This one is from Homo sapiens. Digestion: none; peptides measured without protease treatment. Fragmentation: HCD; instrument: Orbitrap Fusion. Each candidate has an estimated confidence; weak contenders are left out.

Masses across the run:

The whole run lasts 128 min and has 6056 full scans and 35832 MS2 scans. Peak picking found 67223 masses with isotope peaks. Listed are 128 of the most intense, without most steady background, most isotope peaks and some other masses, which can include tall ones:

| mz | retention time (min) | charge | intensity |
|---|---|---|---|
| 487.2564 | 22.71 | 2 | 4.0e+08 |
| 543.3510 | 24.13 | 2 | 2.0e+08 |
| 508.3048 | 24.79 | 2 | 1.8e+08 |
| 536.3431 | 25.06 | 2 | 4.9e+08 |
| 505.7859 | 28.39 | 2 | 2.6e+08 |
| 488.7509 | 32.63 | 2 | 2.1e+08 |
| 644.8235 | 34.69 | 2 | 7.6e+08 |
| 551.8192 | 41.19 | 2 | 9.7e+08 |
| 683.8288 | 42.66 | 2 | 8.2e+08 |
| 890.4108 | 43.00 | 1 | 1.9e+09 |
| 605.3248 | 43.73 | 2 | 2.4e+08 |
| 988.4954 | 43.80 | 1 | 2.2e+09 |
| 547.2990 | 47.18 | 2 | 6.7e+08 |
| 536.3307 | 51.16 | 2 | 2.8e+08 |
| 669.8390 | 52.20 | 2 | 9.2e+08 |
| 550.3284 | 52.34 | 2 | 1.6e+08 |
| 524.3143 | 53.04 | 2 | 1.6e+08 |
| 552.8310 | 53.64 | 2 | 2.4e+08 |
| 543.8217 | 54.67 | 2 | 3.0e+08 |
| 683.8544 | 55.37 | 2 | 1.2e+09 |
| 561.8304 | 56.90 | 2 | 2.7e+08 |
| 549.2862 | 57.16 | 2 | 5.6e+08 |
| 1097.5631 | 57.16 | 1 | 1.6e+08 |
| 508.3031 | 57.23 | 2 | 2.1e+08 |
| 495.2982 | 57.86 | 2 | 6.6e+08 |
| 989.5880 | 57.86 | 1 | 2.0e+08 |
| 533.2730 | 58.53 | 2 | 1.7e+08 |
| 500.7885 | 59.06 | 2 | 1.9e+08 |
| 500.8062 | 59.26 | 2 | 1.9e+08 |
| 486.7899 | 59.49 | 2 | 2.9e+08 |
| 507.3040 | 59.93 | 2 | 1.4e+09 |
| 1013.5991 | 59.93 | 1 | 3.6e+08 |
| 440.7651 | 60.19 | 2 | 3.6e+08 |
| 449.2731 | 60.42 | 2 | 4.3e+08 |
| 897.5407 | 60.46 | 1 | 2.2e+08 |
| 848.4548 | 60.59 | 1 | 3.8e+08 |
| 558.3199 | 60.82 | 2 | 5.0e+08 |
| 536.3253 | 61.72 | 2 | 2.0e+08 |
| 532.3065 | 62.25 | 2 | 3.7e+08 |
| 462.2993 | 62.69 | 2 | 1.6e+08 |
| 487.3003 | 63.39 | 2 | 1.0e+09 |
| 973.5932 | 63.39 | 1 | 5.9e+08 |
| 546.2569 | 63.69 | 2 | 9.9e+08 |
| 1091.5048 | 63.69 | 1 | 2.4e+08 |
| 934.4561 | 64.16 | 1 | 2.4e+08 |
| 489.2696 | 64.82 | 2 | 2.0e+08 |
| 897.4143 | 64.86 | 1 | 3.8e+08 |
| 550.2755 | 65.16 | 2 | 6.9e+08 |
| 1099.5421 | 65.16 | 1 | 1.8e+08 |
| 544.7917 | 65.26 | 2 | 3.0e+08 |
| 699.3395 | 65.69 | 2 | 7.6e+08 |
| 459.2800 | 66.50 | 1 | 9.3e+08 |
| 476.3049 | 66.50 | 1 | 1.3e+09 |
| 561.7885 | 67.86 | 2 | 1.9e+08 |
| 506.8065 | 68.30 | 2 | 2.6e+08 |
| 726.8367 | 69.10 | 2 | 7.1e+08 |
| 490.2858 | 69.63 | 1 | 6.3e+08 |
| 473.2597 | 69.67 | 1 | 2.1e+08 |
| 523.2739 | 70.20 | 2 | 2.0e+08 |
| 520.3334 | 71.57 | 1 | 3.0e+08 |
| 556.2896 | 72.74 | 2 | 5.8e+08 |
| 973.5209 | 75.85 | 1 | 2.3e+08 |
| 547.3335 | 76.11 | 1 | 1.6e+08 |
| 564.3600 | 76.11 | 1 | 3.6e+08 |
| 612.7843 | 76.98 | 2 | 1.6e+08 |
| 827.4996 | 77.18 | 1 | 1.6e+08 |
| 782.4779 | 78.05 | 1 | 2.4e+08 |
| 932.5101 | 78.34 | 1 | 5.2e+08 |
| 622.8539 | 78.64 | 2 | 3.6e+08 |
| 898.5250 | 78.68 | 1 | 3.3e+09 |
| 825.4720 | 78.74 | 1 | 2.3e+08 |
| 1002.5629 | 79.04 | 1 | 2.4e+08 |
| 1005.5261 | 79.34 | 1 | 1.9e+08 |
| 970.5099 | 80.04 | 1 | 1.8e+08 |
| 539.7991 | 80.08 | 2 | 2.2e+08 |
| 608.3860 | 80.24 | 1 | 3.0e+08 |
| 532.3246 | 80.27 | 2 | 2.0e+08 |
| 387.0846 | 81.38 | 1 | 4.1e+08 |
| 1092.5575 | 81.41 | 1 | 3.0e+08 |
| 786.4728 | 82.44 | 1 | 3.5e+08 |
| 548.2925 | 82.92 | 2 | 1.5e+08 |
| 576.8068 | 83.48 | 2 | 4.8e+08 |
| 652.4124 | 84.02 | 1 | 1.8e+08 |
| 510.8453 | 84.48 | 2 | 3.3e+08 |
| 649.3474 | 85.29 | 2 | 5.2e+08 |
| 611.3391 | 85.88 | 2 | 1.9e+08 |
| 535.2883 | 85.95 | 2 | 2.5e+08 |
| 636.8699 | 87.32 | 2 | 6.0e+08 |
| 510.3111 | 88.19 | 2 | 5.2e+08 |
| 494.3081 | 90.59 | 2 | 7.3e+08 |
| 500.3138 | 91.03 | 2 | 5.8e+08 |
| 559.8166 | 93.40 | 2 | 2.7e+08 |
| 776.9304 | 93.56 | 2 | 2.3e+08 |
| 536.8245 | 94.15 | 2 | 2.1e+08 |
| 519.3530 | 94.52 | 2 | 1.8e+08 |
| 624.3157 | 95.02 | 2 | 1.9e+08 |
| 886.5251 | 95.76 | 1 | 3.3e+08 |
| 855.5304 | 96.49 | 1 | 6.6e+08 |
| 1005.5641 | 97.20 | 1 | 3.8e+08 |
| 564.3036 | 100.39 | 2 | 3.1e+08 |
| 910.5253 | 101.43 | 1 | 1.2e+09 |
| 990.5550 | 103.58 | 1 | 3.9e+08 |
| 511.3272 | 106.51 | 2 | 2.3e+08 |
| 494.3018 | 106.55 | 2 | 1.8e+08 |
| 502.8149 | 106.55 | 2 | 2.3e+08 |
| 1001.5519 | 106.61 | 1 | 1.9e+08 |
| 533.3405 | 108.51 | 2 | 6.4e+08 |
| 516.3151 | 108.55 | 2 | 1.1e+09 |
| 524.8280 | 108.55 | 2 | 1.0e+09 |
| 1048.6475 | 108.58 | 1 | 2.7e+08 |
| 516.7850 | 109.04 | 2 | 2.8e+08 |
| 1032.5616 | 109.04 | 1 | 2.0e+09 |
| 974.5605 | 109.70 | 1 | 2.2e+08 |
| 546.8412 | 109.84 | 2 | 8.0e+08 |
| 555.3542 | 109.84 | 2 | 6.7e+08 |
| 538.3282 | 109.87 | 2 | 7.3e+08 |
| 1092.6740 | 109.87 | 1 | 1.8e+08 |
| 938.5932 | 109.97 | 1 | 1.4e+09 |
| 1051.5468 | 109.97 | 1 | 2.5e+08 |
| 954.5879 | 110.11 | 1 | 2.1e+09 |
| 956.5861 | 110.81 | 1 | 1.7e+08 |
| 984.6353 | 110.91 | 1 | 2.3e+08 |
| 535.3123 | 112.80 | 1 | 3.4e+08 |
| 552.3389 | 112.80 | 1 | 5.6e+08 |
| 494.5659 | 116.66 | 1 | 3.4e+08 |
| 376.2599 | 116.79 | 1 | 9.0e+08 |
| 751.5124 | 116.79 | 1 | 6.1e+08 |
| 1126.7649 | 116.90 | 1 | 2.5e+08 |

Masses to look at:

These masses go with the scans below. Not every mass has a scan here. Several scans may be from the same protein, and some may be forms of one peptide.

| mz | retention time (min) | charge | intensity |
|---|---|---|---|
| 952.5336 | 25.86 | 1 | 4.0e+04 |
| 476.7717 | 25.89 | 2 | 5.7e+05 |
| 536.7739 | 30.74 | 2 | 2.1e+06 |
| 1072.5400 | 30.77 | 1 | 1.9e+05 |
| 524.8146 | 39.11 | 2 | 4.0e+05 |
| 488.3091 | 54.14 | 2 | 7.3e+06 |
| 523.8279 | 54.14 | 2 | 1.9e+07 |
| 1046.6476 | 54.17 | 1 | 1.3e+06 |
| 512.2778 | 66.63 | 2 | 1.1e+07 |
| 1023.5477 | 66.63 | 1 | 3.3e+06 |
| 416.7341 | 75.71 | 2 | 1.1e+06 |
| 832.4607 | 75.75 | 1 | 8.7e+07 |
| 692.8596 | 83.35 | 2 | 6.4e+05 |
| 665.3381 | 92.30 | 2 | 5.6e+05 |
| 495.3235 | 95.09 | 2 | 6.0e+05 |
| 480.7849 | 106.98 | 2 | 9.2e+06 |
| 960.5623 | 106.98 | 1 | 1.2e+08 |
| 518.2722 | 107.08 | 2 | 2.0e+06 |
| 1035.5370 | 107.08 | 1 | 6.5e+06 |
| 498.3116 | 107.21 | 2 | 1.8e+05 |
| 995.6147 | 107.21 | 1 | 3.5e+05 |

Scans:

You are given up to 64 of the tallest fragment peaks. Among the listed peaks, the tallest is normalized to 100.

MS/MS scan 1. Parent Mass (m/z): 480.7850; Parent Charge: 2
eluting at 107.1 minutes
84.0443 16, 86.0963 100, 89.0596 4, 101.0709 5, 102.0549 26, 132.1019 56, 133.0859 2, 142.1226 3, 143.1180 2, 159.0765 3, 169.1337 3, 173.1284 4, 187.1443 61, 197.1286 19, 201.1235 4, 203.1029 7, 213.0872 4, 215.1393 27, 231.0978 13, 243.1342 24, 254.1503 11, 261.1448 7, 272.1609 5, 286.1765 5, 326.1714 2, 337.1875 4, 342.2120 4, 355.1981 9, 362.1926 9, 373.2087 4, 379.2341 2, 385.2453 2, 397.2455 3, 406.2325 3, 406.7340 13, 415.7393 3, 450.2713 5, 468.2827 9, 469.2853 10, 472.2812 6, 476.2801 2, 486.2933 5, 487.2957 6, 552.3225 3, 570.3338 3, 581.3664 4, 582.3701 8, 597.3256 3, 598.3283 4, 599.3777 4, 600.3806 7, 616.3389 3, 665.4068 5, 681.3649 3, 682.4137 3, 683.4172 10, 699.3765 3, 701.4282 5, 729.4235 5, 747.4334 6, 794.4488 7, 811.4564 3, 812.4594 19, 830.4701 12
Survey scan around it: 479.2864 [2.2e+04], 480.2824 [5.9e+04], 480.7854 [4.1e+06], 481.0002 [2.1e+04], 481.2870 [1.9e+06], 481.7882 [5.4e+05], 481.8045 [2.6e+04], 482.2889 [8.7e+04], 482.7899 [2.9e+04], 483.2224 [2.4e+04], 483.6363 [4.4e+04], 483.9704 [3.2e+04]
Interpretation: GTITLITEL, secure
From: AP-1 complex subunit gamma-like 2 (AP1G2, O75843)
Fragment annotation:
86.10: Imm-L/I
187.14: internal TI-CO
132.10: y1
215.14: internal TI
102.05: Imm-E
243.13: y2-H2O
197.13: internal TI-H2O
84.04: Imm-E-H2O
231.10: internal TE
254.15: b3-H2O
355.20: b4-H2O
362.19: y3
468.28: b5-H2O
203.10: internal TE-CO
261.14: y2
486.29: b5
272.16: b3
213.09: internal TE-H2O
581.37: b6-H2O
373.21: b4
599.38: b6
682.41: b7-H2O
811.46: b8-H2O
159.08: b2

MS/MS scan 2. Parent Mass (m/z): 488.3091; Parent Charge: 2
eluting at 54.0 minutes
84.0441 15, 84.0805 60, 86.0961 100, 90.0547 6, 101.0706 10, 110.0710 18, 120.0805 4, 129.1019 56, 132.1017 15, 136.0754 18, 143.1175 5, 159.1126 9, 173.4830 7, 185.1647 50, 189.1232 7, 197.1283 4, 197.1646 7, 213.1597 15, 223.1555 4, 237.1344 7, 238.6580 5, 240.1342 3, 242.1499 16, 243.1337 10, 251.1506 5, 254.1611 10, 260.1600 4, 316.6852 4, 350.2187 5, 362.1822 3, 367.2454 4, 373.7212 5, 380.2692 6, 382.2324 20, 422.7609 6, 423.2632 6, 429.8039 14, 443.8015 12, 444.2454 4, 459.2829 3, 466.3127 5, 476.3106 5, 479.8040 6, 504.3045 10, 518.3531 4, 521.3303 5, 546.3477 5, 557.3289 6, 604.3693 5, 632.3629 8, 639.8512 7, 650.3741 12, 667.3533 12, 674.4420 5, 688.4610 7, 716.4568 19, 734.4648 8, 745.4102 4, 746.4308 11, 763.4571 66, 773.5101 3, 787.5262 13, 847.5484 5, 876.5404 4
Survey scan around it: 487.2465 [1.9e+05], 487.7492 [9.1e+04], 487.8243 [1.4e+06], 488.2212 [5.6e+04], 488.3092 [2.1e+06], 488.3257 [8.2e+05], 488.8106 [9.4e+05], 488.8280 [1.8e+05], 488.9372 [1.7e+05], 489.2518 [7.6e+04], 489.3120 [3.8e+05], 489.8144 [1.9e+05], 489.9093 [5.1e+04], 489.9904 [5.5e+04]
Interpretation: VLPRLHQL, probable
From: Probable rRNA-processing protein EBP2 (EBNA1BP2, Q99848)
Fragment annotation:
86.10: Imm-L/I
763.46: y6
185.16: a2
382.23: y6^2
716.46: b6
110.07: Imm-H
242.15: y2-H2O
213.16: b2
84.04: Imm-Q-NH3
132.10: y1
746.43: y6-NH3
504.30: internal PRLH
243.13: y2-NH3
101.07: Imm-Q
254.16: internal PR
632.36: internal PRLHQ
688.46: a6
423.26: b7^2 isotope
422.76: b7^2
350.22: b6-NH3^2
373.72: y6-NH3^2
251.15: internal LH
466.31: b4
367.25: internal LPR
260.16: y2
876.54: y7
223.16: internal LH-CO

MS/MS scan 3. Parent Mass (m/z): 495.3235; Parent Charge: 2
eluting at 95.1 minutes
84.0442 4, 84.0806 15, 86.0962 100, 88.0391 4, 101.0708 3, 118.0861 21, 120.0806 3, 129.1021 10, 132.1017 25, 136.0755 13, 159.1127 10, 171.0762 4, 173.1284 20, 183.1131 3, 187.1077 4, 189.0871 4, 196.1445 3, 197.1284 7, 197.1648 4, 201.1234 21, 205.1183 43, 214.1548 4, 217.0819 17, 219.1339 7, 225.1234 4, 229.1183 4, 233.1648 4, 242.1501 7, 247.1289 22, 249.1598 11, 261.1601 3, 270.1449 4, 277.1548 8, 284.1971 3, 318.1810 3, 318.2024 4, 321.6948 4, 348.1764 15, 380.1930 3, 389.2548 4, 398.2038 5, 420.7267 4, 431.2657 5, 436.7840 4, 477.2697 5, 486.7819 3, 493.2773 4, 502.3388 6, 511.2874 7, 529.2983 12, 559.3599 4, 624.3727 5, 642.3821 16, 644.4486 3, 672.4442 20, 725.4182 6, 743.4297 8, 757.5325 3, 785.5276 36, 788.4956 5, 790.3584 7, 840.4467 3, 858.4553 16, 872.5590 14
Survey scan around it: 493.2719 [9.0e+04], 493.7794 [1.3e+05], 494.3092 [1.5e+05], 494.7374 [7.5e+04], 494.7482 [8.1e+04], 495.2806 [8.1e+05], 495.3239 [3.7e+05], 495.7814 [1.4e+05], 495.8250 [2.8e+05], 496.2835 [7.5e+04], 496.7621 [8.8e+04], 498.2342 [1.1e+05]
Interpretation: KLFIGLISV, secure
From: Leucine-rich repeat-containing G-protein coupled receptor 4 (LGR4, Q9BXB1)
Fragment annotation:
86.10: Imm-L/I
205.12: y2
785.53: b7
201.12: internal IS
118.09: y1
672.44: b6
173.13: internal IS-CO
84.08: Imm-K-NH3
872.56: b8
502.34: b4
431.27: internal LFIG
559.36: b5
187.11: y2-H2O
318.20: y3
436.78: b8^2
233.16: internal LF-CO
389.25: b3
120.08: Imm-F
644.45: a6
318.18: internal FIG
284.20: internal IGL
261.16: internal LF
757.53: a7
183.11: internal IS-H2O

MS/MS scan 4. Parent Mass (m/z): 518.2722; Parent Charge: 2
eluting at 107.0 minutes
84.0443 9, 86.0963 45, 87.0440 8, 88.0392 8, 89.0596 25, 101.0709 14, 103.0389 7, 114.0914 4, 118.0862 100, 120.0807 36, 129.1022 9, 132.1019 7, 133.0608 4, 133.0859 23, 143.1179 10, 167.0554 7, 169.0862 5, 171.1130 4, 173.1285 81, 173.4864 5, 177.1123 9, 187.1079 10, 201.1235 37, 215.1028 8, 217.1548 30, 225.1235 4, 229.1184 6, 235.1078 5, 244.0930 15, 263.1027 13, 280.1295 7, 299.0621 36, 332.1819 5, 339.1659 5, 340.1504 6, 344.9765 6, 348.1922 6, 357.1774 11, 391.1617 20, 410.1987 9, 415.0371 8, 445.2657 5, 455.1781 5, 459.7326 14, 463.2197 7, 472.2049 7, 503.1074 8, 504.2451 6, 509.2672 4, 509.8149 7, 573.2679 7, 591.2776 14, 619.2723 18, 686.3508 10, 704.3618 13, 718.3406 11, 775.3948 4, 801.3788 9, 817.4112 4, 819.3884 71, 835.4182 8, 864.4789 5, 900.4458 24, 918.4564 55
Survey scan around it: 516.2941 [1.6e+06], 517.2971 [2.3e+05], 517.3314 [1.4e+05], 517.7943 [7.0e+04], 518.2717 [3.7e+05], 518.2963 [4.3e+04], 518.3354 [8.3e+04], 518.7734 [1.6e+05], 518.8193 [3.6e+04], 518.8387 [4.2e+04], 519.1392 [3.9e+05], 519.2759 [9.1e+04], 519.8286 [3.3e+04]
Interpretation: SIFDQLDVV, secure
From: 55 kDa erythrocyte membrane protein (MPP1, Q00013)
Fragment annotation:
118.09: y1
173.13: a2
819.39: b7
918.46: b8
86.10: Imm-L/I
201.12: b2
120.08: Imm-F
217.15: y2
900.45: b8-H2O
391.16: internal FDQ
244.09: internal DQ
591.28: b5
101.07: Imm-Q
704.36: b6
263.10: internal FD
357.18: internal DQL
187.11: internal DV-CO
686.35: b6-H2O
801.38: b7-H2O
84.04: Imm-Q-NH3
88.04: Imm-D
835.42: y7
215.10: internal DV
573.27: b5-H2O
472.20: internal DQLD
463.22: b4
348.19: b3
504.25: internal IFDQ
229.12: internal LD
235.11: internal FD-CO
445.27: y4
332.18: y3
817.41: y7-H2O
509.27: precursor-H2O^2

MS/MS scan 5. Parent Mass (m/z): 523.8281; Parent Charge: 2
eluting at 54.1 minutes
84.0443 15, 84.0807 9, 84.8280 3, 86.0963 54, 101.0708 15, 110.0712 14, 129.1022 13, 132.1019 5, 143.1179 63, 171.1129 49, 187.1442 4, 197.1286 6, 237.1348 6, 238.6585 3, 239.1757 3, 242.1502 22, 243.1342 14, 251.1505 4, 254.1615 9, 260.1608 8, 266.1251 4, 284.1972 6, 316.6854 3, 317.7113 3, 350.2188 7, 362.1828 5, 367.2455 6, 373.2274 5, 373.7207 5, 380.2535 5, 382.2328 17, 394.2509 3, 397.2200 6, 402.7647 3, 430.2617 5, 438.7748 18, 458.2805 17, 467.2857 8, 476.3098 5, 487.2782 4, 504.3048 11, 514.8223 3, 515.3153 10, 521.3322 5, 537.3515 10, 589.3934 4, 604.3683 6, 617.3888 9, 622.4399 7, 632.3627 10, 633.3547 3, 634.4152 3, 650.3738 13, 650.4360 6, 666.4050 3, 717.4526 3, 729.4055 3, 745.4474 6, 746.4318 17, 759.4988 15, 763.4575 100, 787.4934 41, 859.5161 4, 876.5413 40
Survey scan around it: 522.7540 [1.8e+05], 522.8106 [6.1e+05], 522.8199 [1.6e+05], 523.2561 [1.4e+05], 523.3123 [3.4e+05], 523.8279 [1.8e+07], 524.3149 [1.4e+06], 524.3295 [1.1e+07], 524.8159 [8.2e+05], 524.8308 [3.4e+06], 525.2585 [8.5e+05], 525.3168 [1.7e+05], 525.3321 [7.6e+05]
Against scan 2, this peptide measures about 71.04 Da heavier. Shared peaks include that scan's y1, y2, y6, y6^2 and y7. Moved by the same mass, divided by the ion's charge: that scan's b2 to 284.20 (b3 here), b4 to 537.35 (b5 here), b6 to 787.49 (b7 here), b7^2 to 458.28 (b8^2 here).
Interpretation: AVLPRLHQL, secure
From: Probable rRNA-processing protein EBP2 (EBNA1BP2, Q99848)
Fragment annotation:
763.46: y6
143.12: a2
86.10: Imm-L/I
171.11: b2
787.49: b7
876.54: y7
242.15: y2-H2O
438.77: y7^2
746.43: y6-NH3
382.23: y6^2
458.28: b8^2
101.07: Imm-Q
759.50: a7
84.04: Imm-Q-NH3
110.07: Imm-H
243.13: y2-NH3
504.30: internal PRLH
515.32: precursor-NH3^2
632.36: internal PRLHQ
537.35: b5
254.16: internal PR
260.16: y2
622.44: a6
397.22: y3
367.25: internal LPR
650.44: b6
284.20: b3
132.10: y1
373.72: y6-NH3^2
430.26: y7-NH3^2
859.52: y7-NH3
266.13: internal HQ
251.15: internal LH
394.25: b7^2
666.41: y5
514.82: precursor-H2O^2

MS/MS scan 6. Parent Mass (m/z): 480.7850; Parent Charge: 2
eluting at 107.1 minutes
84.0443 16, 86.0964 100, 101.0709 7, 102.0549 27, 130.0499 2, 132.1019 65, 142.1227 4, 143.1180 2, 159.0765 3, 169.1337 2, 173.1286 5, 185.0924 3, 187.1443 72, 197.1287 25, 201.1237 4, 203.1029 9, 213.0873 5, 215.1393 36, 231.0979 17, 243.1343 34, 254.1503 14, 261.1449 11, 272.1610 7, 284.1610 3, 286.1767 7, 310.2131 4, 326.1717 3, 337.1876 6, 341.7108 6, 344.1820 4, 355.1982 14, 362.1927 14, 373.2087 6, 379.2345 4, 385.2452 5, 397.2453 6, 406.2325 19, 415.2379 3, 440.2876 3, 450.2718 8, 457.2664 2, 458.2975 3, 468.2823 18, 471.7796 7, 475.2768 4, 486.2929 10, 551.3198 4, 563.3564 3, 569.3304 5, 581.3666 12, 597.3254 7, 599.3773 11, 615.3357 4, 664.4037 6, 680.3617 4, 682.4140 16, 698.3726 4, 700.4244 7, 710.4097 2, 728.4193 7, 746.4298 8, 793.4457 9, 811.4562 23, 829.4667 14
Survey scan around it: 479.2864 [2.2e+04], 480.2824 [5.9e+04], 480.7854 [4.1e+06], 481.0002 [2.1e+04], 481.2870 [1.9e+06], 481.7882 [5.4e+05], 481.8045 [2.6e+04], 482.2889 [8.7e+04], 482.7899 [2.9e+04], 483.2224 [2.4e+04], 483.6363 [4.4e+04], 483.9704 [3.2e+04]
Same precursor as scan 1 and at about the same time. Shared peaks include that scan's b2, b3, b4, b5, b6, y1, y2 and y3.
Interpretation: GTITLITEL, secure
From: AP-1 complex subunit gamma-like 2 (AP1G2, O75843)
Fragment annotation:
86.10: Imm-L/I
187.14: internal TI-CO
132.10: y1
215.14: internal TI
243.13: y2-H2O
102.05: Imm-E
197.13: internal TI-H2O
811.46: b8-H2O
468.28: b5-H2O
231.10: internal TE
84.04: Imm-E-H2O
682.41: b7-H2O
254.15: b3-H2O
355.20: b4-H2O
362.19: y3
829.47: b8
581.37: b6-H2O
599.38: b6
261.14: y2
486.29: b5
203.10: internal TE-CO
471.78: precursor-H2O^2
700.42: b7
272.16: b3
373.21: b4
213.09: internal TE-H2O
344.18: y3-H2O
475.28: y4
458.30: a5
159.08: b2
457.27: y4-H2O

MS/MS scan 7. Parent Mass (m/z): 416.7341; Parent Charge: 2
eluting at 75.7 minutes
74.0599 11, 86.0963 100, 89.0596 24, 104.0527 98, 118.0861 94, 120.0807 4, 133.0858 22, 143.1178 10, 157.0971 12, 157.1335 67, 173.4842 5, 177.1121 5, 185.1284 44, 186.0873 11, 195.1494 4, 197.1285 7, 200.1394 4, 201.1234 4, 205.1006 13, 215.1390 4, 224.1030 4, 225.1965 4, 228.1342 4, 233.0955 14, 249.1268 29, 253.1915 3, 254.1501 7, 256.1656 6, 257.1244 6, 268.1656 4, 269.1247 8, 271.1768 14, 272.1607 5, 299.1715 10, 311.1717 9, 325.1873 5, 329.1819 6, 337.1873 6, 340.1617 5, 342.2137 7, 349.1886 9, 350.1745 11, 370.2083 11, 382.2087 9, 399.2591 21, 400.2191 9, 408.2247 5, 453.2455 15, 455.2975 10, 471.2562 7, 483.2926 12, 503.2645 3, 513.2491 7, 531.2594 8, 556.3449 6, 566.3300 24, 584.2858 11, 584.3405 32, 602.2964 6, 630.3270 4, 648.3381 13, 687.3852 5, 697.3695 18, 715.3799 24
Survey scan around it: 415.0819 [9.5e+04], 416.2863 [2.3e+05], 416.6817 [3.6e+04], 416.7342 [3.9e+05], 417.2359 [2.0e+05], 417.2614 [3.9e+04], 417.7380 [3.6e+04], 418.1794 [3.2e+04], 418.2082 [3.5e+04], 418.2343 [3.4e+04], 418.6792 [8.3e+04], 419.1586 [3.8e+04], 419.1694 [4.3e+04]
Interpretation: ALAGGITMV, secure
From: Multifunctional protein CAD (CAD, P27708)
Fragment annotation:
86.10: Imm-L/I
104.05: Imm-M
118.09: y1
157.13: a2
185.13: b2
584.34: b7
249.13: y2
715.38: b8
566.33: b7-H2O
697.37: b8-H2O
233.10: internal TM
205.10: internal TM-CO
648.34: y7
483.29: b6
186.09: internal AGG
350.17: y3
74.06: Imm-T
370.21: b5
299.17: internal LAGG
455.30: a6
254.15: internal GIT-H2O
342.21: a5
197.13: internal IT-H2O
256.17: b3
556.34: a7
329.18: internal GGIT
687.39: a8
408.22: precursor-NH3^2
272.16: internal GIT
215.14: internal IT
228.13: internal GGI
630.33: y7-H2O

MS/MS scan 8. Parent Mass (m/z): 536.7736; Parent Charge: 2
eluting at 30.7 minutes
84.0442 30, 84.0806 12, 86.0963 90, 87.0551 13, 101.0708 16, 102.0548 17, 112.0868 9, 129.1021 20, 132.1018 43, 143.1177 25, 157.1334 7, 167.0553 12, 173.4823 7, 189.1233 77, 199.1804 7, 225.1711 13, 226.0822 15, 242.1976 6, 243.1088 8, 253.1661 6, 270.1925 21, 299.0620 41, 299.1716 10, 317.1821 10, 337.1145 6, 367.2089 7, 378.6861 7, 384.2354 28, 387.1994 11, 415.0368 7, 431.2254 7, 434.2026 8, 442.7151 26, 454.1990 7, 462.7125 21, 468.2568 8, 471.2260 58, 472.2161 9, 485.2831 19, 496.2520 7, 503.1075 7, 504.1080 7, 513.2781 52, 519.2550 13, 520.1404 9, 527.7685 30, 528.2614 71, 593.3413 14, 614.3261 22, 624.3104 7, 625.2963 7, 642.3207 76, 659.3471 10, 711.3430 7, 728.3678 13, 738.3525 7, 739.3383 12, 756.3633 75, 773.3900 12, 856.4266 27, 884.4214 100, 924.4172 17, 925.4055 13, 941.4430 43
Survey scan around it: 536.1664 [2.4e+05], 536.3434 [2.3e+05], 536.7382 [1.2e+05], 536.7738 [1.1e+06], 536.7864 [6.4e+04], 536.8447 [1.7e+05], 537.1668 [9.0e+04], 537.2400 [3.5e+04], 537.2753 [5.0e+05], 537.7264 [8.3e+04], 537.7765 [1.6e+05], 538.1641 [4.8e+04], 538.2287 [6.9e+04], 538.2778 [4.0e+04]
Interpretation: RLNEENQGL, secure
From: Rab GTPase-binding effector protein 2 (RABEP2, Q9H5N1)
Fragment annotation:
884.42: b7
86.10: Imm-L/I
189.12: y2
642.32: b5
756.36: b6
528.26: precursor-NH3^2
471.23: b8^2
513.28: b4
132.10: y1
941.44: b8
84.04: Imm-E-H2O
527.77: precursor-H2O^2
384.24: b3
856.43: a7
442.72: b7^2
614.33: a5
462.71: b8-NH3^2
270.19: b2
485.28: a4
924.42: b8-NH3
102.05: Imm-E
101.07: Imm-Q
728.37: a6
87.06: Imm-N
739.34: b6-NH3
317.18: y3
299.17: y3-H2O
112.09: Imm-R-NH3
434.20: b7-NH3^2
243.11: internal NQ
378.69: b6^2
738.35: b6-H2O
431.23: y4
496.25: b4-NH3
625.30: b5-NH3
624.31: b5-H2O
367.21: b3-NH3
242.20: a2
253.17: b2-NH3

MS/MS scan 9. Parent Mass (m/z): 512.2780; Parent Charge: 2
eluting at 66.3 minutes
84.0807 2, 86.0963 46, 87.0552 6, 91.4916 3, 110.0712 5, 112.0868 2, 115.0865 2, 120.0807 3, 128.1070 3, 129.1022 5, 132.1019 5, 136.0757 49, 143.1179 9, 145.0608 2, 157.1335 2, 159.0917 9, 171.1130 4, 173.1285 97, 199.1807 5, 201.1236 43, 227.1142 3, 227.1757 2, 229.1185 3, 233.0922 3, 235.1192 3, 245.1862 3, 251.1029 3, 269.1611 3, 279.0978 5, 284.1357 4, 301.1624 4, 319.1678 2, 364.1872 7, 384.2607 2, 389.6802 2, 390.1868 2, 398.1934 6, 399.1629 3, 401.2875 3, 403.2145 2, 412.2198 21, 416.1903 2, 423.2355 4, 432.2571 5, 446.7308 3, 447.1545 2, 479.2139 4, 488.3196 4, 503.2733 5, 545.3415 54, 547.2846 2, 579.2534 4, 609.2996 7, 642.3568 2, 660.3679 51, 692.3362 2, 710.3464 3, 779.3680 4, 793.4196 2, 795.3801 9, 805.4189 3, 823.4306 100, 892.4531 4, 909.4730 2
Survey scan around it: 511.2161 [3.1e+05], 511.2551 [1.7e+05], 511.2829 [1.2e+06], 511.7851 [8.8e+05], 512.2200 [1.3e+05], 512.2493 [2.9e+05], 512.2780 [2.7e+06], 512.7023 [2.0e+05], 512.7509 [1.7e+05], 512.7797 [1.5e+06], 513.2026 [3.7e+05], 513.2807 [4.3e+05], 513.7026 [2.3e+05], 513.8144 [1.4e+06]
Interpretation: SLYDGSRLL, secure
From: von Willebrand factor A domain-containing protein 8 (VWA8, A3KMH1)
Fragment annotation:
823.43: y7
173.13: a2
545.34: y5
660.37: y6
136.08: Imm-Y
86.10: Imm-L/I
201.12: b2
412.22: y7^2
364.19: b3
279.10: internal YD
503.27: precursor-H2O^2
132.10: y1
779.37: b7
479.21: b4
892.45: b8
301.16: internal GSR
488.32: y4
251.10: internal YD-CO
805.42: y7-H2O
245.19: y2
446.73: b8^2
401.29: y3
227.18: y2-H2O
390.19: b7^2
416.19: internal DGSR
642.36: y6-H2O
112.09: Imm-R-NH3
145.06: internal GS
384.26: y3-NH3
403.21: y7-H2O^2

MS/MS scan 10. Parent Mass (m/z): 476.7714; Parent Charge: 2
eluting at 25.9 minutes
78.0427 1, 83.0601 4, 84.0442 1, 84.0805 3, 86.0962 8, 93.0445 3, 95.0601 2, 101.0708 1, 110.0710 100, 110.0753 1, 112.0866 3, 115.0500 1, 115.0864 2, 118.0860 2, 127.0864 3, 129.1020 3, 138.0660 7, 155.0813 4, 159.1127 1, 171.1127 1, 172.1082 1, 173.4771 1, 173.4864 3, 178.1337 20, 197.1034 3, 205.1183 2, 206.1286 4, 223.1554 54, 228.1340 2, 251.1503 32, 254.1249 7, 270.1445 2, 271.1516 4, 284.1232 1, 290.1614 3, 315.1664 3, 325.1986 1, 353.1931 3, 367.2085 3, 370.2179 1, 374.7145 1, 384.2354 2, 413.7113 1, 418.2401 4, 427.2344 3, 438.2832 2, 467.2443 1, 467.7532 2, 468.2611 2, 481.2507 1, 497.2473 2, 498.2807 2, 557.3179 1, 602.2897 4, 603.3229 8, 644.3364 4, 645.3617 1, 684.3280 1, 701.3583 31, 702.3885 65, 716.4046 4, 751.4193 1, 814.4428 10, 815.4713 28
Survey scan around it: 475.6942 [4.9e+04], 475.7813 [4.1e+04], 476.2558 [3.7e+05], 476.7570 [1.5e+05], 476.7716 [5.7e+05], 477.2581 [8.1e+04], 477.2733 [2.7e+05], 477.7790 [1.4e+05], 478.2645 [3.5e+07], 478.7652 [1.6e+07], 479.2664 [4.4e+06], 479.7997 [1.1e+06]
Interpretation: HIGGRVQSV, secure
From: Spermine oxidase (SMOX, Q9NWM0)
Fragment annotation:
110.07: Imm-H
702.39: y7
223.16: a2
251.15: b2
815.47: y8
86.10: Imm-L/I
271.15: internal GGR
112.09: Imm-R-NH3
290.16: b3-H2O
315.17: y3-H2O
205.12: y2
118.09: y1
228.13: internal VQ
468.26: precursor-NH3^2
384.24: internal RVQ
101.07: Imm-Q
84.04: Imm-Q-NH3
171.11: internal IG
115.05: internal GG
645.36: y6
370.22: internal GGRV
374.71: b7^2
Apparently also in the isolation window: HLGPEGRSV, charge 2, m/z 476.25; its peaks: y4 418.24, y6 644.34, y7 701.36, y8 814.44

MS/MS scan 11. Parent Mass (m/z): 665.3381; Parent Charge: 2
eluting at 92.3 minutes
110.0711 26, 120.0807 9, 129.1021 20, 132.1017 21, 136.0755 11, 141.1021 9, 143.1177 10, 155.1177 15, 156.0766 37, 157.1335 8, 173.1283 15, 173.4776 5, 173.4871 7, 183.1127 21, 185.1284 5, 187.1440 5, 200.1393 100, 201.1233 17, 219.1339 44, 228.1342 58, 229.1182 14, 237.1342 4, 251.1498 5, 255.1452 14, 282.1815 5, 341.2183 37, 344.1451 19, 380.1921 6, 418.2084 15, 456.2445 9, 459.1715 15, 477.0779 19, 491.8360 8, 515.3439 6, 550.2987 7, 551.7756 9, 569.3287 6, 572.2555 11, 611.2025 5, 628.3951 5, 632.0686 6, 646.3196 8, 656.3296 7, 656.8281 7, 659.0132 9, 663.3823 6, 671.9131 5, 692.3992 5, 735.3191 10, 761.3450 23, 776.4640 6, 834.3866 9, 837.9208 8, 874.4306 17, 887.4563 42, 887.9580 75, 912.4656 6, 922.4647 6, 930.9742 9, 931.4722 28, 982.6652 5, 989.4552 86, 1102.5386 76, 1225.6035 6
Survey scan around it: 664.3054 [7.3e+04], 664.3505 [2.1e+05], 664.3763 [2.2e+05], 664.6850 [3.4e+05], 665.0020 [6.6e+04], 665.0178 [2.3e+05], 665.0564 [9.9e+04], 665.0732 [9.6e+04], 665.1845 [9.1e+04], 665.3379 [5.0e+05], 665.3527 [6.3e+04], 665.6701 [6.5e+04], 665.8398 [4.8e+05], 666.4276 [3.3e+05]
Interpretation: NLIDLDDLYVH, secure
From: THO complex subunit 2 (THOC2, Q8NI27)
Fragment annotation:
200.14: a2
989.46: y8
1102.54: y9
228.13: b2
341.22: b3
156.08: y1
110.07: Imm-H
761.35: y6
344.15: internal DLD
874.43: y7
201.12: internal ID-CO
459.17: internal DLDD
418.21: y3
229.12: internal ID
255.15: y2
136.08: Imm-Y
456.24: b4
551.78: y9^2
646.32: y5
656.83: precursor-NH3^2
656.33: precursor-H2O^2
569.33: b5
912.47: b8
237.13: y2-H2O

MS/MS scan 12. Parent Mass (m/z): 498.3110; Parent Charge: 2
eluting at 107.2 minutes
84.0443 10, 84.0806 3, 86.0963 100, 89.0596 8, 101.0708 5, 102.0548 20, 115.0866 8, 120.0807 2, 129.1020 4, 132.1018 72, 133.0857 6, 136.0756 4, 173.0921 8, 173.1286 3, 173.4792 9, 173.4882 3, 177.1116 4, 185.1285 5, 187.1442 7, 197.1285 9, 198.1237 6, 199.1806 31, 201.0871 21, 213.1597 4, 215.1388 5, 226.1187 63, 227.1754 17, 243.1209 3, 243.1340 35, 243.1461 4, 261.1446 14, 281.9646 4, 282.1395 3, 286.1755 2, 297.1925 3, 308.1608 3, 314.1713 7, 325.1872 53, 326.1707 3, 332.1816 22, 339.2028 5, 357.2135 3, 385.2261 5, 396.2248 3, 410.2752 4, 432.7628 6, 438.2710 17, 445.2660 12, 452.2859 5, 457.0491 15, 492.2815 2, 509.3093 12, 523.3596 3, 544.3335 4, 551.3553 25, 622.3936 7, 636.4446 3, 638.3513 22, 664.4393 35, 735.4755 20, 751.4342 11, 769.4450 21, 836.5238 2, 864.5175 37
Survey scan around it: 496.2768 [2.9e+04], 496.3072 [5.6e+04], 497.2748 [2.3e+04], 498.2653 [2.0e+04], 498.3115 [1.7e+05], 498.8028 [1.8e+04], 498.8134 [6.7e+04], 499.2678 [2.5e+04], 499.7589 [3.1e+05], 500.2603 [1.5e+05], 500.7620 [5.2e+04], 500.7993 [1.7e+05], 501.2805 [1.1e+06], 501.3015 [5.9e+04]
Interpretation: LLPQVLAEL, secure
From: Beta-2-syntrophin (SNTB2, Q13425)
Fragment annotation:
86.10: Imm-L/I
132.10: y1
226.12: internal PQ
325.19: internal PQV
864.52: b8
664.44: b6
243.13: y2-H2O
199.18: a2
551.36: b5
638.35: internal PQVLAE
332.18: y3
769.45: y7
201.09: internal AE
735.48: b7
102.05: Imm-E
227.18: b2
438.27: internal LPQV
261.14: y2
445.27: y4
509.31: internal PQVLA
751.43: y7-H2O
84.04: Imm-E-H2O
173.09: internal AE-CO
314.17: y3-H2O
198.12: internal PQ-CO
339.20: internal LPQ
101.07: Imm-Q
452.29: b4
185.13: internal LA
544.33: y5
213.16: internal VL
523.36: a5
636.44: a6
836.52: a8

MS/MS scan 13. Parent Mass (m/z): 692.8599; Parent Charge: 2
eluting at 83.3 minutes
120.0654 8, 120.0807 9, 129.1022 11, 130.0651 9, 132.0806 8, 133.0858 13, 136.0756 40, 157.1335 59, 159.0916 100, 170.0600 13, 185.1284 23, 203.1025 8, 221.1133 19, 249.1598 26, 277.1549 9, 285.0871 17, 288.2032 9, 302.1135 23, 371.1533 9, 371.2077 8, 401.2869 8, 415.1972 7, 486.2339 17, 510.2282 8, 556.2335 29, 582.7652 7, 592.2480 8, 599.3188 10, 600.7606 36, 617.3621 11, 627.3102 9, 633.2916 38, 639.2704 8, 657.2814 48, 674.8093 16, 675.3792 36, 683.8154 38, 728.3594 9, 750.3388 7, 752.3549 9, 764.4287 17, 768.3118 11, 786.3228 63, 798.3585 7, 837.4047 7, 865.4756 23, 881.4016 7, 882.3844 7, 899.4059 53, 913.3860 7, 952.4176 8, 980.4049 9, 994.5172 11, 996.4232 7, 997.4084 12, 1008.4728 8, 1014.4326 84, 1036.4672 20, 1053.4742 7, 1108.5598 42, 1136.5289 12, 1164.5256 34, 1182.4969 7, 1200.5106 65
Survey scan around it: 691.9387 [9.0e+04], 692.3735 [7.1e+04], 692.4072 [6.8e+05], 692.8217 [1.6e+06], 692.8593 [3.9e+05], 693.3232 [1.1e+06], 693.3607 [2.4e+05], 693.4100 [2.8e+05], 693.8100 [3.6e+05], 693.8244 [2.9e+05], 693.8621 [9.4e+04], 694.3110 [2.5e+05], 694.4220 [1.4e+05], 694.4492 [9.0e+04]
Interpretation: YLNETFSELRL, secure
From: Multifunctional protein CAD (CAD, P27708)
Fragment annotation:
1108.56: y9
136.08: Imm-Y
249.16: a2
865.48: y7
764.43: y6
617.36: y5
994.52: y8
277.15: b2
288.20: y2
627.31: b10^2
120.08: Imm-F
401.29: y3
750.34: b6-H2O

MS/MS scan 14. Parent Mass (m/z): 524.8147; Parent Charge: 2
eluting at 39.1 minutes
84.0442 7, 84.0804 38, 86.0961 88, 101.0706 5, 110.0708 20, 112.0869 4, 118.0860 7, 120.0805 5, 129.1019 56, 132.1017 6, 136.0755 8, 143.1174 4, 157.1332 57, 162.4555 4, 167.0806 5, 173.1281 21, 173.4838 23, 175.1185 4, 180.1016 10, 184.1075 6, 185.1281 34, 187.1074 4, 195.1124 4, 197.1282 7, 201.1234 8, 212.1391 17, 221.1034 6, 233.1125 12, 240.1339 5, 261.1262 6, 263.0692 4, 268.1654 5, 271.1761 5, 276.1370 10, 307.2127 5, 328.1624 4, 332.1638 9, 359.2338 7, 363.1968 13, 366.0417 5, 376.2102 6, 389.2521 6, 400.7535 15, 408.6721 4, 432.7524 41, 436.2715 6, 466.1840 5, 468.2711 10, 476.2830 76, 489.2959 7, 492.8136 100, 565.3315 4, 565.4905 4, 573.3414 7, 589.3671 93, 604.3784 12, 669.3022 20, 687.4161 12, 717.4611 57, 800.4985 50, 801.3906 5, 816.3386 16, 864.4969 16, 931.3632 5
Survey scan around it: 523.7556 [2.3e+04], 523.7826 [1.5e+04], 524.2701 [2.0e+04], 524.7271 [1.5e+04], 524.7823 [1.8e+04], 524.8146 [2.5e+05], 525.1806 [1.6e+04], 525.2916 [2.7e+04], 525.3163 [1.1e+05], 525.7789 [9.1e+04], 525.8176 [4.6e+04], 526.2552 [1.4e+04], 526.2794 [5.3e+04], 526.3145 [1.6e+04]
Interpretation: ALM[Oxidation]KLSTRL, secure
From: AP-1 complex subunit gamma-like 2 (AP1G2, O75843)
Fragment annotation:
492.81: precursor-CH4SO^2
589.37: y5
86.10: Imm-L/I
476.28: y4
157.13: a2
717.46: y6
800.50: y7-CH4SO
432.75: y7^2
84.08: Imm-K-NH3
185.13: b2
173.13: internal LS-CO
864.50: y7
400.75: y7-CH4SO^2
276.14: internal M[Oxidation]K
332.16: b3
201.12: internal LS
359.23: y6^2
573.34: b5
489.30: y8^2
261.13: internal LM[Oxidation]
132.10: y1
389.25: y3
268.17: b3-CH4SO
271.18: y2-NH3
112.09: Imm-R-NH3

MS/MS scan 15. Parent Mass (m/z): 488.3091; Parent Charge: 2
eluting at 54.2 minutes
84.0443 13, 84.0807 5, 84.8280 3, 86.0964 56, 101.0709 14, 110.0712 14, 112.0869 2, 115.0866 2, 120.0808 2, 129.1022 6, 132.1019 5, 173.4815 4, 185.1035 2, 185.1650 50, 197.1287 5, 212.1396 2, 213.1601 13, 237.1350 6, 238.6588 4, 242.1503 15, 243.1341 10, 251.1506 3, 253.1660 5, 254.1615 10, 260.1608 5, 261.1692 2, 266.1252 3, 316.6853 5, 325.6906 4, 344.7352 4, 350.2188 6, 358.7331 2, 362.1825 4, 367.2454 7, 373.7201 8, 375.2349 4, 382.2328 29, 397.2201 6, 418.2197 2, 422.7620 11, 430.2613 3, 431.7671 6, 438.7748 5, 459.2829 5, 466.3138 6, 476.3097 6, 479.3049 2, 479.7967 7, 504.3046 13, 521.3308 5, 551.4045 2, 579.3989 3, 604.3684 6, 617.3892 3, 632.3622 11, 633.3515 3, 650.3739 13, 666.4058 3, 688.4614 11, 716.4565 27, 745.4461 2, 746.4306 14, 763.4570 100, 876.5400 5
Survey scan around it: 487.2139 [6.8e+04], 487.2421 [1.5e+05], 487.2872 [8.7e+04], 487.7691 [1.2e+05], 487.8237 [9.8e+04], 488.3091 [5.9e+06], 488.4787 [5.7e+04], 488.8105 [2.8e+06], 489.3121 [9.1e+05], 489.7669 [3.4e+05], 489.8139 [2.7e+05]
The same precursor as scan 2 and at about the same time. Shared peaks include that scan's b4, b6, b7^2, y1, y2, y6, y6^2 and y7.
Interpretation: VLPRLHQL, secure
From: Probable rRNA-processing protein EBP2 (EBNA1BP2, Q99848)
Fragment annotation:
763.46: y6
86.10: Imm-L/I
185.17: a2
382.23: y6^2
716.46: b6
242.15: y2-H2O
110.07: Imm-H
746.43: y6-NH3
101.07: Imm-Q
213.16: b2
504.30: internal PRLH
84.04: Imm-Q-NH3
632.36: internal PRLHQ
422.76: b7^2
688.46: a6
254.16: internal PR
243.13: y2-NH3
373.72: y6-NH3^2
367.25: internal LPR
479.80: precursor-NH3^2
466.31: b4
397.22: y3
350.22: b6-NH3^2
260.16: y2
132.10: y1
438.77: y7^2
876.54: y7
251.15: internal LH
266.13: internal HQ
579.40: b5
430.26: y7-NH3^2
666.41: y5
551.40: a5
112.09: Imm-R-NH3
479.30: precursor-H2O^2
358.73: b6^2

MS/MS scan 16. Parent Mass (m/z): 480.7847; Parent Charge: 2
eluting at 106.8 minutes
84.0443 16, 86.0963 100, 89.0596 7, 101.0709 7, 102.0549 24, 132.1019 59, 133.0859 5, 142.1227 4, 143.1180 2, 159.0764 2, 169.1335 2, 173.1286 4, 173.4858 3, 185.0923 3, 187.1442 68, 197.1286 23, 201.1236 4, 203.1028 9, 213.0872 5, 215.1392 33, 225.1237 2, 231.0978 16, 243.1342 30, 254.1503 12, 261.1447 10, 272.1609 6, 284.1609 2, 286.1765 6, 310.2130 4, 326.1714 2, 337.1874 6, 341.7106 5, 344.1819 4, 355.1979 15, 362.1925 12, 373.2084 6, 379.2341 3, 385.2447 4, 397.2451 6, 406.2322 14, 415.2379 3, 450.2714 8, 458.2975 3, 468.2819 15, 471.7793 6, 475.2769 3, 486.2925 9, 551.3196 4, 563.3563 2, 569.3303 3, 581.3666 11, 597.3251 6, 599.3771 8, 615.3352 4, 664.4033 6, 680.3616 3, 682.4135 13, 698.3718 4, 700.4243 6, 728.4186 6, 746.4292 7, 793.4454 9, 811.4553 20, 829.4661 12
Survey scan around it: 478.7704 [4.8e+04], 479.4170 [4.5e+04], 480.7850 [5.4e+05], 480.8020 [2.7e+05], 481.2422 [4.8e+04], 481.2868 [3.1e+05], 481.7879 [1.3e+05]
The same precursor as scan 1 and at about the same time. Recurring here: scan 1's b2, b3, b4, b5, b6, y1, y2 and y3.
Interpretation: GTITLITEL, secure
From: AP-1 complex subunit gamma-like 2 (AP1G2, O75843)
Fragment annotation:
86.10: Imm-L/I
187.14: internal TI-CO
132.10: y1
215.14: internal TI
243.13: y2-H2O
102.05: Imm-E
197.13: internal TI-H2O
811.46: b8-H2O
84.04: Imm-E-H2O
231.10: internal TE
468.28: b5-H2O
355.20: b4-H2O
682.41: b7-H2O
254.15: b3-H2O
829.47: b8
362.19: y3
581.37: b6-H2O
261.14: y2
203.10: internal TE-CO
486.29: b5
599.38: b6
373.21: b4
700.42: b7
272.16: b3
471.78: precursor-H2O^2
213.09: internal TE-H2O
344.18: y3-H2O
458.30: a5
475.28: y4
159.08: b2

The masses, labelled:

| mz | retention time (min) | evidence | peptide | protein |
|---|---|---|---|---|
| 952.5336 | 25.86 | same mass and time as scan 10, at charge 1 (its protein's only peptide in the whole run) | HIGGRVQSV | SMOX (rests on one peptide) |
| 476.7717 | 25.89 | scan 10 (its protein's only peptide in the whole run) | HIGGRVQSV | SMOX (rests on one peptide) |
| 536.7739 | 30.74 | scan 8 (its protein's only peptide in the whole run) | RLNEENQGL | RABEP2 (rests on one peptide) |
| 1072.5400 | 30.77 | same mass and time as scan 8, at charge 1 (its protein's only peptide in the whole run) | RLNEENQGL | RABEP2 (rests on one peptide) |
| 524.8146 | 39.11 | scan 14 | ALM[Oxidation]KLSTRL | AP1G2 |
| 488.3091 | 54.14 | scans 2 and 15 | VLPRLHQL | EBNA1BP2 |
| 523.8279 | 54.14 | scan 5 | AVLPRLHQL | EBNA1BP2 |
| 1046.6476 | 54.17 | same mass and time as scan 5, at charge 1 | AVLPRLHQL | EBNA1BP2 |
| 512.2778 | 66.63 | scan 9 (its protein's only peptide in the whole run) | SLYDGSRLL | VWA8 (rests on one peptide) |
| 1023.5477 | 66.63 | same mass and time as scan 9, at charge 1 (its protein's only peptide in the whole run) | SLYDGSRLL | VWA8 (rests on one peptide) |
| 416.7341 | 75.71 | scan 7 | ALAGGITMV | CAD |
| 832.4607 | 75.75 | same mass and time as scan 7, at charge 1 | ALAGGITMV | CAD |
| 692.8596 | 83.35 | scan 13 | YLNETFSELRL | CAD |
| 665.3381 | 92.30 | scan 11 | NLIDLDDLYVH | THOC2 |
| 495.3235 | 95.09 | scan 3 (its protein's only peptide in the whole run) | KLFIGLISV | LGR4 (rests on one peptide) |
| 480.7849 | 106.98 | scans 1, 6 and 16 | GTITLITEL | AP1G2 |
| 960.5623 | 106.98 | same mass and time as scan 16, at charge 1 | GTITLITEL | AP1G2 |
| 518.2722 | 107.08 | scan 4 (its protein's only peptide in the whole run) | SIFDQLDVV | MPP1 (rests on one peptide) |
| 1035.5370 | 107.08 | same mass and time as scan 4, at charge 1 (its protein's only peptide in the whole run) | SIFDQLDVV | MPP1 (rests on one peptide) |
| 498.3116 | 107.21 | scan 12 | LLPQVLAEL | SNTB2 |
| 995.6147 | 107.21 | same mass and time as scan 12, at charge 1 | LLPQVLAEL | SNTB2 |

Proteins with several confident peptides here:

- Scans 1, 6, 14 and 16: 2 peptides of AP-1 complex subunit gamma-like 2 (AP1G2, O75843). These scans cover residues 194-202 and 530-538 of its 785 residues.
- Scans 2, 5 and 15: 2 peptides of Probable rRNA-processing protein EBP2 (EBNA1BP2, Q99848). These scans cover residues 118-126 of its 306 residues.
- Scans 7 and 13: 2 peptides of Multifunctional protein CAD (CAD, P27708). These scans cover residues 1492-1500 and 1558-1568 of its 2225 residues.